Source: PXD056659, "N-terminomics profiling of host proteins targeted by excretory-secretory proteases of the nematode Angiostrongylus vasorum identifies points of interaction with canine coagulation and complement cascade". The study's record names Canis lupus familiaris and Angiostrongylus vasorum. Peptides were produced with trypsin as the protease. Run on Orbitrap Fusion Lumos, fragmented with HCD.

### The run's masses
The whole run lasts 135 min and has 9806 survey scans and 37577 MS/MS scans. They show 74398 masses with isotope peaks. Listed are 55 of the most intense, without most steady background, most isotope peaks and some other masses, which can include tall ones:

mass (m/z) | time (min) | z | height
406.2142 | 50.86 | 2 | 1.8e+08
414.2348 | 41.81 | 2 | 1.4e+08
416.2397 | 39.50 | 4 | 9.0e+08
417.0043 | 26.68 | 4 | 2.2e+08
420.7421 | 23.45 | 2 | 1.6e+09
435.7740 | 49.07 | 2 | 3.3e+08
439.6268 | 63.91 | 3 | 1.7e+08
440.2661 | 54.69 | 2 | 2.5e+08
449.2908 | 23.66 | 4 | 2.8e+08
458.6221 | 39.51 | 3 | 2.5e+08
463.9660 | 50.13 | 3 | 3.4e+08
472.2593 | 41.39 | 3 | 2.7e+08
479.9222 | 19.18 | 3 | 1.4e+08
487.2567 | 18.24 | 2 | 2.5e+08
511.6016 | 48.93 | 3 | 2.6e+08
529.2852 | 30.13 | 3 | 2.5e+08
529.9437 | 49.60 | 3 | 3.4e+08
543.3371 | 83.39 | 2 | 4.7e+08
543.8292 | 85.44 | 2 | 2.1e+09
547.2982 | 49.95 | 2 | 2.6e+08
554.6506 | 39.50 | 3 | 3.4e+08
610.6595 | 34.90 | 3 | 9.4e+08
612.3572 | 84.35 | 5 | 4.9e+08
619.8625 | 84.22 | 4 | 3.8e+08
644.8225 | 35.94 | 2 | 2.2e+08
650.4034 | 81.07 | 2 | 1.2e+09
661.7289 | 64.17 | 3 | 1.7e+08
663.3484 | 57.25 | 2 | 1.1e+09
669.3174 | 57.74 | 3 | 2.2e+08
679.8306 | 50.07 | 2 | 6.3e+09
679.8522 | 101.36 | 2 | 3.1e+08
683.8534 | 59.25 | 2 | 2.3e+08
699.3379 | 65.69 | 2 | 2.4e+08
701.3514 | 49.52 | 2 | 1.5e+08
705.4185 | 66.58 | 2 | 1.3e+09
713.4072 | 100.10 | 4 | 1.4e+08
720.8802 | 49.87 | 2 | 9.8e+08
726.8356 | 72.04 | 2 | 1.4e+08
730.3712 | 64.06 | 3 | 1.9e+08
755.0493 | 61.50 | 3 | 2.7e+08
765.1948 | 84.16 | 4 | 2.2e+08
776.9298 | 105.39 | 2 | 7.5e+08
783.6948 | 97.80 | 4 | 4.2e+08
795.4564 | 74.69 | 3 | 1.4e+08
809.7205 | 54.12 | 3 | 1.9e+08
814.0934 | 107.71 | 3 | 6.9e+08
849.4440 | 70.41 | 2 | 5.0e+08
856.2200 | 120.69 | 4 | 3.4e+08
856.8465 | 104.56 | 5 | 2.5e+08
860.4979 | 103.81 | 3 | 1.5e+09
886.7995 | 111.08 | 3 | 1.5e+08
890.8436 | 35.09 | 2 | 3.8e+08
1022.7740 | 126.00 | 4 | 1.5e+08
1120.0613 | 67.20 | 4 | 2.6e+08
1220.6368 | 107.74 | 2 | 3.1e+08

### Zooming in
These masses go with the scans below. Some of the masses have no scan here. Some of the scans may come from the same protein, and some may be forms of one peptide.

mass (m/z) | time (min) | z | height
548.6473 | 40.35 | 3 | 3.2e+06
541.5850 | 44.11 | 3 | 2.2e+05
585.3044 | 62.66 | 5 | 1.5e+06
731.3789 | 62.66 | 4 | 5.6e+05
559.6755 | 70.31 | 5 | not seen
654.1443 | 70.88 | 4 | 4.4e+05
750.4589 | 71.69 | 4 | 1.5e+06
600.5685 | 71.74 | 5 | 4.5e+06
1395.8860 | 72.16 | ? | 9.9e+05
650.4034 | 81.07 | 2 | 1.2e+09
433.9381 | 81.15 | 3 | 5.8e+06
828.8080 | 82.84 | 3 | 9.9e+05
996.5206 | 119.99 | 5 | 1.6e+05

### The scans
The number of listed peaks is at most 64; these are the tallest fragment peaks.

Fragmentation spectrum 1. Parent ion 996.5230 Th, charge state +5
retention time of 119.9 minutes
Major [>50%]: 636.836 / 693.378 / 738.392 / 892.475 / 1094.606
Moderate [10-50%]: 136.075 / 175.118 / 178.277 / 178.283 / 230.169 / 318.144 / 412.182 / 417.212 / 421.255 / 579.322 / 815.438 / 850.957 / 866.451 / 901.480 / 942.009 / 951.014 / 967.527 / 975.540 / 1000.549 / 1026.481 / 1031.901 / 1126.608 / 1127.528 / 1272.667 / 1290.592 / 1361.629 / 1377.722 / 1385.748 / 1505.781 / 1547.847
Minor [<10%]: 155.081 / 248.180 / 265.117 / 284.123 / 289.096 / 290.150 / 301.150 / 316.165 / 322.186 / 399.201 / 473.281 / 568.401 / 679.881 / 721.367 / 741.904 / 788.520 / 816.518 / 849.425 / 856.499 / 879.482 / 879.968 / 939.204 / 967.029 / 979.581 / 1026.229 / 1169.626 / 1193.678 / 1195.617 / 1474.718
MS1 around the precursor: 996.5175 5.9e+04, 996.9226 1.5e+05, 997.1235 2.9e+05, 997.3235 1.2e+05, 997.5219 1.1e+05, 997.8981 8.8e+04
Fragment ions:
* 175.118 = y1
* 322.186 = y2
* 421.255 = y3
* 738.392 = y6
* 866.451 = y7
* 1026.481 = y8
* 1127.528 = y9
* 1290.592 = y10
* 1361.629 = y11
* 1474.718 = y12
* 473.281 = b4²⁺
* 579.322 = b6²⁺
* 1272.667 = b7
* 636.836 = b7²⁺
* 1385.748 = b8
* 693.378 = b8²⁺
* 741.904 = b9²⁺
* 815.438 = b10²⁺
* 850.957 = b11²⁺
* 901.480 = b12²⁺
* 951.014 = b13²⁺
* 1000.549 = b14²⁺
* 856.499 = b17³⁺
* 939.204 = b19³⁺
* 1031.901 = b21³⁺
* 721.367 = y6-NH3
* 849.425 = y7-NH3
* 892.475 = b12-H2O²⁺
* 942.009 = b13-H2O²⁺
* 155.081 = internal PG
* 265.117 = internal YT
* 284.123 = internal PGE
* 289.096 = internal C[+57.0215]Q
* 316.165 = internal PFA
* 318.144 = internal PGY
* 412.182 = internal PGEQ
* 417.212 = internal PFAT
* 568.401 = internal PLK[+229.1629]
* 816.518 = internal PLK[+229.1629]TF
* 979.581 = internal PLK[+229.1629]TFY
* 136.075 = imm(Y)
* 230.169 = cleaved tag
Call: [+229.1629]-TC[+57.0215]PK[+229.1629]PDDIPFATVVPLK[+229.1629]TFYDPGEQIAYTC[+57.0215]QPGYVFR, 99%
Source protein: Beta-2-glycoprotein 1 (APOH, P33703, Canis lupus)

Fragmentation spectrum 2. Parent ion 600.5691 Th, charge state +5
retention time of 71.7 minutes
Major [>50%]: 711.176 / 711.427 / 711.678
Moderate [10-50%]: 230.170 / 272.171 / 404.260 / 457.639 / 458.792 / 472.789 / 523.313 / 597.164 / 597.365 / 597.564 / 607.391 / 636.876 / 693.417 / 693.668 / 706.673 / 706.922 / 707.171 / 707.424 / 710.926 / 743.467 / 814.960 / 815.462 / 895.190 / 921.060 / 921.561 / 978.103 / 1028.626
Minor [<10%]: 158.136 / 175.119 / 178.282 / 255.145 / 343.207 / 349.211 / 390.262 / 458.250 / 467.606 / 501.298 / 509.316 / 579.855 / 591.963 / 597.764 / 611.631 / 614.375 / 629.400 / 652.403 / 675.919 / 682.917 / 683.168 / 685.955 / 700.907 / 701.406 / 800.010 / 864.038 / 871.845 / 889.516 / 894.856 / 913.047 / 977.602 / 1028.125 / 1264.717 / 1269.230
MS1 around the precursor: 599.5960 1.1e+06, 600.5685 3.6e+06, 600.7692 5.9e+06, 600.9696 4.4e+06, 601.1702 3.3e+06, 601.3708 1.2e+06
Fragment ions:
* 175.119 = y1
* 272.171 = y2
* 458.250 = y3
* 685.955 = y7²⁺
* 457.639 = y7³⁺
* 743.467 = y8²⁺
* 800.010 = y9²⁺
* 864.038 = y10²⁺
* 921.060 = y11²⁺
* 614.375 = y11³⁺
* 977.602 = y12²⁺
* 1028.125 = y13²⁺
* 404.260 = b3²⁺
* 472.789 = b4²⁺
* 523.313 = b5²⁺
* 349.211 = b5³⁺
* 579.855 = b6²⁺
* 636.876 = b7²⁺
* 700.907 = b8²⁺
* 467.606 = b8³⁺
* 814.960 = b10²⁺
* 255.145 = y2-NH3
* 597.164 = prec-NH3⁵⁺
* 230.170 = cleaved tag
* 597.365 = prec-NH3⁵⁺ isotope
* 597.564 = prec-NH3⁵⁺ 2nd isotope
* 597.764 = prec-NH3⁵⁺ 3rd isotope
* 701.406 = b8²⁺ isotope
* 815.462 = b10²⁺ isotope
* 921.561 = y11²⁺ isotope
* 978.103 = y12²⁺ isotope
* 1028.626 = y13²⁺ isotope
Call: [+229.1629]-GYK[+229.1629]HTLNQIDK[+229.1629]VK[+229.1629]VWPR, 99%
Source protein: Alpha-2-HS-glycoprotein (AHSG, A0A8C0P2U0, Canis lupus)

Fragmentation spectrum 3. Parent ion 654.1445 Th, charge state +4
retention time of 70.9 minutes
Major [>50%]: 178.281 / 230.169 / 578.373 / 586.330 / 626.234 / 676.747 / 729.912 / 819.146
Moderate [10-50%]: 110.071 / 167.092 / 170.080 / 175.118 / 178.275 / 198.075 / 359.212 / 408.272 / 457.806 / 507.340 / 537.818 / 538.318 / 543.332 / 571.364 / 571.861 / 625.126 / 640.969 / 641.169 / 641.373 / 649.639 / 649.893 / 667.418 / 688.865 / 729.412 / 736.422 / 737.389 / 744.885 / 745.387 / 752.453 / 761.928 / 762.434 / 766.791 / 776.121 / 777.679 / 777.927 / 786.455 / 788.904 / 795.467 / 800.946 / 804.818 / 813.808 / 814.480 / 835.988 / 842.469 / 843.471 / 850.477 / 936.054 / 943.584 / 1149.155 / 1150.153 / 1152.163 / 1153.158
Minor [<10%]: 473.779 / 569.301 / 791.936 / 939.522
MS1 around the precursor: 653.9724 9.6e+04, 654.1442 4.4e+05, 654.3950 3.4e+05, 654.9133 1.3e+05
Fragment ions:
* 175.118 = y1
* 586.330 = y6
* 943.584 = y7
* 578.373 = y9²⁺
* 736.422 = y13²⁺
* 800.946 = y14²⁺
* 850.477 = y15²⁺
* 752.453 = y18³⁺
* 359.212 = b1
* 408.272 = b3²⁺
* 457.806 = b4²⁺
* 507.340 = b5²⁺
* 571.861 = b6²⁺
* 729.912 = b10²⁺
* 786.455 = b11²⁺
* 835.988 = b12²⁺
* 676.747 = b13³⁺
* 776.121 = b17³⁺
* 569.301 = y6-NH3
* 791.936 = y14-H2O²⁺
* 649.639 = prec-H2O⁴⁺
* 230.169 = cleaved tag
* 649.893 = prec-H2O⁴⁺ isotope
Call: [+229.1629]-EVK[+229.1629]VVESGGDLVK[+229.1629]PGGSLR, 75%

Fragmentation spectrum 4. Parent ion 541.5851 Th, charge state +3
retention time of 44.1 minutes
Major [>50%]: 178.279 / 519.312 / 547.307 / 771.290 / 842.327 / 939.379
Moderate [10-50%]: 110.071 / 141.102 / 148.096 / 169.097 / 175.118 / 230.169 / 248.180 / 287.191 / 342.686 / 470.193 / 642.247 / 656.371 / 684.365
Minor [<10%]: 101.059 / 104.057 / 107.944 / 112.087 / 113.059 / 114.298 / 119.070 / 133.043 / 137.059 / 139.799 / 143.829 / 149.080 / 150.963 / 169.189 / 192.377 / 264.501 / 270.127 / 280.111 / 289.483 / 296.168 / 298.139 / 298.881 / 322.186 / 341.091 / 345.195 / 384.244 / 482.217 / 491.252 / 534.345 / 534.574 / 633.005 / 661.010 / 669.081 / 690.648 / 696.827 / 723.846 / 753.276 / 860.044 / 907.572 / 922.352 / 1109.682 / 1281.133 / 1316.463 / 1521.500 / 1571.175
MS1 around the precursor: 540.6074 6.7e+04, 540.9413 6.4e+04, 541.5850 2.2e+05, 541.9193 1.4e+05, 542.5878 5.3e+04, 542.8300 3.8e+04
Fragment ions:
* 175.118 = y1
* 322.186 = y2
* 482.217 = y3
* 642.247 = y4
* 771.290 = y5
* 842.327 = y6
* 939.379 = y7
* 470.193 = y7²⁺
* 287.191 = b1
* 384.244 = b2
* 547.307 = b3
* 684.365 = b4
* 342.686 = b4²⁺
* 491.252 = b7²⁺
* 753.276 = y5-H2O
* 922.352 = y7-NH3
* 519.312 = a3
* 656.371 = a4
* 141.102 = internal PA-CO
* 169.097 = internal PA
* 298.139 = internal PAE
* 110.071 = imm(H)
* 112.087 = imm(R-NH3)
* 133.043 = imm(C(cam))
* 230.169 = cleaved tag
Call: [+229.1629]-GPYHPAEC[+57.0215]C[+57.0215]FR, 99%
Source protein: C-C motif chemokine (CCL14, A0A8P0SMB4, Canis lupus)

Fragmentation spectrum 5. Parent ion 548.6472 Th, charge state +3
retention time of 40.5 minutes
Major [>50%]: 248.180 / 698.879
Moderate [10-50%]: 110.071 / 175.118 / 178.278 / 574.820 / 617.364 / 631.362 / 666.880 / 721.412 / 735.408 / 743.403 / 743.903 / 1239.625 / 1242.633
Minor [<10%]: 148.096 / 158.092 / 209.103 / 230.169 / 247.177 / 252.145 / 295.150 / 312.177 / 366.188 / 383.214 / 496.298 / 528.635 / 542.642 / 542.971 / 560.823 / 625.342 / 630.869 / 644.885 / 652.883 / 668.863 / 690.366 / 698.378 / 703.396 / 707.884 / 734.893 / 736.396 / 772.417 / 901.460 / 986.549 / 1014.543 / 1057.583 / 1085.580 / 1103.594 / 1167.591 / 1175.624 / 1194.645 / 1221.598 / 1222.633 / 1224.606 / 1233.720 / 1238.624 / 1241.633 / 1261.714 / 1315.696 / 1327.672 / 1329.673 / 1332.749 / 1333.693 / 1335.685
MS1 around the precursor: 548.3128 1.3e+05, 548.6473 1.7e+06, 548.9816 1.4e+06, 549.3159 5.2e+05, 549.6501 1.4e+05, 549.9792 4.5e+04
Fragment ions:
* 175.118 = y1
* 312.177 = y2
* 383.214 = y3
* 496.298 = y4
* 625.342 = y5
* 574.820 = b6²⁺
* 1261.714 = b7
* 631.362 = b7²⁺
* 1332.749 = b8
* 666.880 = b8²⁺
* 735.408 = b9²⁺
* 158.092 = y1-NH3
* 295.150 = y2-NH3
* 366.188 = y3-NH3
* 1233.720 = a7
* 542.642 = prec-H2O³⁺
* 542.971 = prec-NH3³⁺
* 110.071 = imm(H)
* 230.169 = cleaved tag
Call: [+229.1629]-EAYK[+229.1629]S[-18.0106]EIAHR, 60%; alternatively [+229.1629]-E[-18.0106]AYK[+229.1629]SEIAHR, 25%
Localization is not certain.
Source protein: Albumin (ALB, P49822, Canis lupus)

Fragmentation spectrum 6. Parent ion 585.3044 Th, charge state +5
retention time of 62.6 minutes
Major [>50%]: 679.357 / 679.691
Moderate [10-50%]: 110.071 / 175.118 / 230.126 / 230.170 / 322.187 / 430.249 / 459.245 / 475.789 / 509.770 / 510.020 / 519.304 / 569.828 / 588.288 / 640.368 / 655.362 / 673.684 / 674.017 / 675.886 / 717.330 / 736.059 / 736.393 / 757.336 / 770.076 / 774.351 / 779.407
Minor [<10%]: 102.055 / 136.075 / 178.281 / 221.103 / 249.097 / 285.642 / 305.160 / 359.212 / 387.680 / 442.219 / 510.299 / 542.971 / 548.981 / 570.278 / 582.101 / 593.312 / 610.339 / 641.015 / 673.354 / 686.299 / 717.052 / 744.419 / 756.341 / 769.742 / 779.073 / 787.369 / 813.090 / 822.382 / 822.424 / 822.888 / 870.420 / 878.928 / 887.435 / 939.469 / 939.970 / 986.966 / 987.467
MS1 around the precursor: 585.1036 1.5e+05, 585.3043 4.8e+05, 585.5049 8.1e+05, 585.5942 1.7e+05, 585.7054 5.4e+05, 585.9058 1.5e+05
Fragment ions:
* 175.118 = y1
* 322.187 = y2
* 459.245 = y3
* 230.126 = y3²⁺
* 588.288 = y4
* 717.330 = y5
* 774.351 = y6
* 387.680 = y6²⁺
* 887.435 = y7
* 822.382 = y13²⁺
* 878.928 = y14²⁺
* 986.966 = y16²⁺
* 359.212 = b1
* 430.249 = b2
* 593.312 = b3
* 475.789 = b4²⁺
* 519.304 = b5²⁺
* 640.368 = b7²⁺
* 675.886 = b8²⁺
* 744.419 = b9²⁺
* 641.015 = b12³⁺
* 679.357 = b13³⁺
* 717.052 = b14³⁺
* 736.059 = b15³⁺
* 779.073 = b16³⁺
* 305.160 = y2-NH3
* 442.219 = y3-NH3
* 570.278 = y4-H2O
* 285.642 = y4-H2O²⁺
* 756.341 = y6-H2O
* 510.299 = b5-H2O²⁺
* 102.055 = imm(E)
* 110.071 = imm(H)
* 136.075 = imm(Y)
* 230.170 = cleaved tag
* 679.691 = b13³⁺ isotope
* 779.407 = b16³⁺ isotope
* 987.467 = y16²⁺ isotope
Call: [+229.1629]-EAYK[+229.1629]SEIAHRYNDLGEEHFR, 99%
Source protein: Albumin (ALB, P49822, Canis lupus)

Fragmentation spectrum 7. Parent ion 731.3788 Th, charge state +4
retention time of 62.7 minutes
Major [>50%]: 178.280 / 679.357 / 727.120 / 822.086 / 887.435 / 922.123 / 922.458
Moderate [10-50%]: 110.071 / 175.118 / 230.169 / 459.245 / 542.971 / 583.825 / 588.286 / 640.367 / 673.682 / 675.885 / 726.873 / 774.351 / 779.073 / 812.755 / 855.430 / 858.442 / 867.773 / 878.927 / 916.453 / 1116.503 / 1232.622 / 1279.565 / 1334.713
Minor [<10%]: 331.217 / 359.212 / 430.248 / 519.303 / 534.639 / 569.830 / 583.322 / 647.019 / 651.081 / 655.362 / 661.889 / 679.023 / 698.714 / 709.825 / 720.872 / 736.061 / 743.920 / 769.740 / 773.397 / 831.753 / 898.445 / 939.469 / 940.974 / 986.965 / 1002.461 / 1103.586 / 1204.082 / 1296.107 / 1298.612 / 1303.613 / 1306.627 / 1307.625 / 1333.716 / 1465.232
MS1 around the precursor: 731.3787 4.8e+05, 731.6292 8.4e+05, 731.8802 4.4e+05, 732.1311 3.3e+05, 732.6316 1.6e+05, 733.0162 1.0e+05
The same neutral mass as scan 6, at another charge and at about the same time. Recurring here: scan 6's b16³⁺, y1, y3, y4, y6, y7, y14²⁺ and y16²⁺.
Fragment ions:
* 175.118 = y1
* 459.245 = y3
* 588.286 = y4
* 774.351 = y6
* 887.435 = y7
* 1002.461 = y8
* 1116.503 = y9
* 1279.565 = y10
* 878.927 = y14²⁺
* 986.965 = y16²⁺
* 831.753 = y18³⁺
* 855.430 = y19³⁺
* 359.212 = b1
* 430.248 = b2
* 519.303 = b5²⁺
* 583.825 = b6²⁺
* 640.367 = b7²⁺
* 675.885 = b8²⁺
* 679.357 = b13³⁺
* 1103.586 = b15²⁺
* 736.061 = b15³⁺
* 779.073 = b16³⁺
* 1232.622 = b17²⁺
* 822.086 = b17³⁺
* 867.773 = b18³⁺
* 709.825 = y11-NH3²⁺
* 331.217 = a1
* 726.873 = prec-H2O⁴⁺
* 727.120 = prec-NH3⁴⁺
* 110.071 = imm(H)
* 230.169 = cleaved tag
Call: [+229.1629]-EAYK[+229.1629]SEIAHRYNDLGEEHFR, 99%
Source protein: Albumin (ALB, P49822, Canis lupus)

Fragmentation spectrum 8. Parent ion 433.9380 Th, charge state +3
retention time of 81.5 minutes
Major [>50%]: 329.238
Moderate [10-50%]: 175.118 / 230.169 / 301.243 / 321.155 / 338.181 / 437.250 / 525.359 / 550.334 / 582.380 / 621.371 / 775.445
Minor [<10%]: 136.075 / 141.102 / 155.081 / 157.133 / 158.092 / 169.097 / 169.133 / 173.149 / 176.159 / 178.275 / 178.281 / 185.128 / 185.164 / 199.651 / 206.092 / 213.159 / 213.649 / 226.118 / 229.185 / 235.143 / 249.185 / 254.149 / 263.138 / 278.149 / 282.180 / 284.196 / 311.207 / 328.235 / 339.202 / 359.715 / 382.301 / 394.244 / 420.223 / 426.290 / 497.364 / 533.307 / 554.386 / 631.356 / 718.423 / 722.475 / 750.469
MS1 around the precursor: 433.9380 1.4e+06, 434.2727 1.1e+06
Fragment ions:
* 175.118 = y1
* 338.181 = y2
* 437.250 = y3
* 550.334 = y4
* 621.371 = y5
* 718.423 = y6
* 359.715 = y6²⁺
* 775.445 = y7
* 329.238 = b1
* 426.290 = b2
* 525.359 = b3
* 582.380 = b4
* 750.469 = b6
* 158.092 = y1-NH3
* 321.155 = y2-NH3
* 420.223 = y3-NH3
* 533.307 = y4-NH3
* 301.243 = a1
* 497.364 = a3
* 554.386 = a4
* 722.475 = a6
* 141.102 = internal PA-CO
* 155.081 = internal GP
* 157.133 = internal AL-CO
* 169.097 = internal PA
* 185.128 = internal AL
* 185.164 = internal LV-CO
* 213.159 = internal LV
* 226.118 = internal GPA
* 235.143 = internal VY-CO
* 254.149 = internal PVG
* 263.138 = internal VY
* 282.180 = internal PAL
* 284.196 = internal ALV
* 339.202 = internal GPAL
* 136.075 = imm(Y)
* 230.169 = cleaved tag
Call: [+229.1629]-VPVGPALVYR, 99%
Source protein: Alpha-2-HS-glycoprotein (AHSG, A0A8C0P2U0, Canis lupus)

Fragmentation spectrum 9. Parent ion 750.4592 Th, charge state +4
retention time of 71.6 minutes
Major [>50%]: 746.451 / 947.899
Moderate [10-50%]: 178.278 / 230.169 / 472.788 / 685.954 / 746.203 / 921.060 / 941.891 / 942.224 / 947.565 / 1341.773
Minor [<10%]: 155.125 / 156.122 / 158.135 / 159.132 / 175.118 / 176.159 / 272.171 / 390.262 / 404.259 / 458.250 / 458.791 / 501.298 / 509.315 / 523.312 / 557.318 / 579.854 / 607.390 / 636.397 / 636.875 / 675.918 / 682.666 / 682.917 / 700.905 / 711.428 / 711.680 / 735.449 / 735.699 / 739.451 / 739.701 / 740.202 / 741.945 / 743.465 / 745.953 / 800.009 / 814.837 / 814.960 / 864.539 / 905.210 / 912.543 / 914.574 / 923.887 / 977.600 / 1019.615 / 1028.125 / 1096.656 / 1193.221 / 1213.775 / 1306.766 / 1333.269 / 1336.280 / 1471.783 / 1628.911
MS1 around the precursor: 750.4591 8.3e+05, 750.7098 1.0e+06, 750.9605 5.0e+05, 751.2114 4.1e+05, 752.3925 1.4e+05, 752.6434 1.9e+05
The same neutral mass as scan 2, in a different charge state and at about the same time. Recurring here: scan 2's y2, y3, y7²⁺, y8²⁺, y9²⁺, y11²⁺, y12²⁺ and y13²⁺.
Fragment ions:
* 175.118 = y1
* 272.171 = y2
* 458.250 = y3
* 557.318 = y4
* 914.574 = y5
* 685.954 = y7²⁺
* 743.465 = y8²⁺
* 800.009 = y9²⁺
* 921.060 = y11²⁺
* 977.600 = y12²⁺
* 1028.125 = y13²⁺
* 1096.656 = y14²⁺
* 404.259 = b3²⁺
* 472.788 = b4²⁺
* 523.312 = b5²⁺
* 579.854 = b6²⁺
* 636.875 = b7²⁺
* 700.905 = b8²⁺
* 1628.911 = b10
* 814.960 = b10²⁺
* 814.837 = b13³⁺
* 912.543 = y11-NH3²⁺
* 1019.615 = y13-NH3²⁺
* 745.953 = prec-H2O⁴⁺
* 746.203 = prec-NH3⁴⁺
* 230.169 = cleaved tag
* 746.451 = prec-NH3⁴⁺ isotope
Call: [+229.1629]-GYK[+229.1629]HTLNQIDK[+229.1629]VK[+229.1629]VWPR, 99%
Source protein: Alpha-2-HS-glycoprotein (AHSG, A0A8C0P2U0, Canis lupus)

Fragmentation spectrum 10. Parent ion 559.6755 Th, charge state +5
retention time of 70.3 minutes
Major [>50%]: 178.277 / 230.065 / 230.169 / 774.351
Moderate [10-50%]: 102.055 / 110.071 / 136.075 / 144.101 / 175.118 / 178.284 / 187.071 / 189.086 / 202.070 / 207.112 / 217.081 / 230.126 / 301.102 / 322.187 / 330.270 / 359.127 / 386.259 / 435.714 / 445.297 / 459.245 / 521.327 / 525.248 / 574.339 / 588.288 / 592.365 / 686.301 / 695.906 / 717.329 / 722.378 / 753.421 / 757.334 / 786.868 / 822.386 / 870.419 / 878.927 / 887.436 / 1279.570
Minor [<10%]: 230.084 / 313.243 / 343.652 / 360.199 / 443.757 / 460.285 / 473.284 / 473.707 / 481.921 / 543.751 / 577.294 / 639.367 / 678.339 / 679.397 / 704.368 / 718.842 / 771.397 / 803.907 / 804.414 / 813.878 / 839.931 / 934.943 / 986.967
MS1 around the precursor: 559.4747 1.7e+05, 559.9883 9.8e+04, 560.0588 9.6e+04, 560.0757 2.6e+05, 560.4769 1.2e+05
Fragment ions:
* 175.118 = y1
* 322.187 = y2
* 459.245 = y3
* 230.126 = y3²⁺
* 588.288 = y4
* 717.329 = y5
* 774.351 = y6
* 887.436 = y7
* 1279.570 = y10
* 786.868 = y12²⁺
* 822.386 = y13²⁺
* 878.927 = y14²⁺
* 986.967 = y16²⁺
* 813.878 = y13-NH3²⁺
* 934.943 = y15-NH3²⁺
* 102.055 = imm(E)
* 110.071 = imm(H)
* 136.075 = imm(Y)
* 230.169 = cleaved tag
Call: [+229.1629]-EAYK[+100.0160]SEIAHRYNDLGEEHFR via the M+1 peak, 90%
Source protein: Albumin (ALB, P49822, Canis lupus)

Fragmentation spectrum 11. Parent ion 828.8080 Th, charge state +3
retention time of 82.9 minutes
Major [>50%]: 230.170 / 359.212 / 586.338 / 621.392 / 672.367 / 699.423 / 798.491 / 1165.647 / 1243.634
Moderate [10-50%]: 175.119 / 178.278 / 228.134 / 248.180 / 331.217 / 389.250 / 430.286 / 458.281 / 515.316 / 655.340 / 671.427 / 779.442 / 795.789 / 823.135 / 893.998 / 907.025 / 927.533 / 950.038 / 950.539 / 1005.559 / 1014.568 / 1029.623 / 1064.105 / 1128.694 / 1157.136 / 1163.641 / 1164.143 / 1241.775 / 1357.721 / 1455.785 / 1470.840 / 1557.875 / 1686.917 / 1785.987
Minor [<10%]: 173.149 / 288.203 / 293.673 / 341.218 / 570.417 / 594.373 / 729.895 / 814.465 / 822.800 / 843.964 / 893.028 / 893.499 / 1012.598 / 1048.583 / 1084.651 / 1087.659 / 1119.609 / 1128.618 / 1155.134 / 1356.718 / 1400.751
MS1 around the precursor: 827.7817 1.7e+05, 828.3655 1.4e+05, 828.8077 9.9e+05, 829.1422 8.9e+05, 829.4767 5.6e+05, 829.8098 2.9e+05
Fragment ions:
* 175.119 = y1
* 288.203 = y2
* 1557.875 = y13
* 779.442 = y13²⁺
* 1686.917 = y14
* 843.964 = y14²⁺
* 1785.987 = y15
* 893.499 = y15²⁺
* 359.212 = b1
* 458.281 = b2
* 586.338 = b3
* 699.423 = b4
* 798.491 = b5
* 927.533 = b6
* 950.038 = b13²⁺
* 1005.559 = y17-NH3²⁺
* 331.217 = a1
* 430.286 = a2
* 671.427 = a4
* 822.800 = prec-H2O³⁺
* 823.135 = prec-NH3³⁺
* 228.134 = internal VQ
* 341.218 = internal VQL
* 570.417 = internal LVK[+229.1629]
* 230.170 = cleaved tag
* 893.998 = y15²⁺ isotope
* 950.539 = b13²⁺ isotope
Call: [+229.1629]-EVQLVETEGDLVK[+229.1629]PGGSLR, 99%
Source protein: Ig-like domain-containing protein (A0A8C0M349, Canis lupus)

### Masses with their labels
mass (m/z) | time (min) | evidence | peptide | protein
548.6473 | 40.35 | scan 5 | [+229.1629]-EAYK[+229.1629]S[-18.0106]EIAHR (site uncertain) | ALB
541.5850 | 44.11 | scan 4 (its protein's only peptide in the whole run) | [+229.1629]-GPYHPAEC[+57.0215]C[+57.0215]FR | CCL14 (rests on one peptide)
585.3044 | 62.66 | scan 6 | [+229.1629]-EAYK[+229.1629]SEIAHRYNDLGEEHFR | ALB
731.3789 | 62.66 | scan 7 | [+229.1629]-EAYK[+229.1629]SEIAHRYNDLGEEHFR | ALB
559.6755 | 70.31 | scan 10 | [+229.1629]-EAYK[+100.0160]SEIAHRYNDLGEEHFR via the M+1 peak | ALB
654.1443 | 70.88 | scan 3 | [+229.1629]-EVK[+229.1629]VVESGGDLVK[+229.1629]PGGSLR (uncertain) | -
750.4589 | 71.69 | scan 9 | [+229.1629]-GYK[+229.1629]HTLNQIDK[+229.1629]VK[+229.1629]VWPR | AHSG
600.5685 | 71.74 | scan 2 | [+229.1629]-GYK[+229.1629]HTLNQIDK[+229.1629]VK[+229.1629]VWPR | AHSG
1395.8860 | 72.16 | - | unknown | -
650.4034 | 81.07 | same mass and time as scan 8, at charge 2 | [+229.1629]-VPVGPALVYR | AHSG
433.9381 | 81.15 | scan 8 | [+229.1629]-VPVGPALVYR | AHSG
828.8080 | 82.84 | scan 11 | [+229.1629]-EVQLVETEGDLVK[+229.1629]PGGSLR | Ig-like domain-containing protein (A0A8C0M349)
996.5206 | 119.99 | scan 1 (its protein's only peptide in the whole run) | [+229.1629]-TC[+57.0215]PK[+229.1629]PDDIPFATVVPLK[+229.1629]TFYDPGEQIAYTC[+57.0215]QPGYVFR | APOH (rests on one peptide)

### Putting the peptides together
- Scans 2, 8 and 9: 2 peptides of Alpha-2-HS-glycoprotein (AHSG, A0A8C0P2U0, Canis lupus). These scans cover residues 19-28 and 55-71 of its 365 residues.
- Scans 5, 6, 7 and 10: 2 peptides of Albumin (ALB, P49822, Canis lupus). These scans cover residues 25-44 of its 608 residues.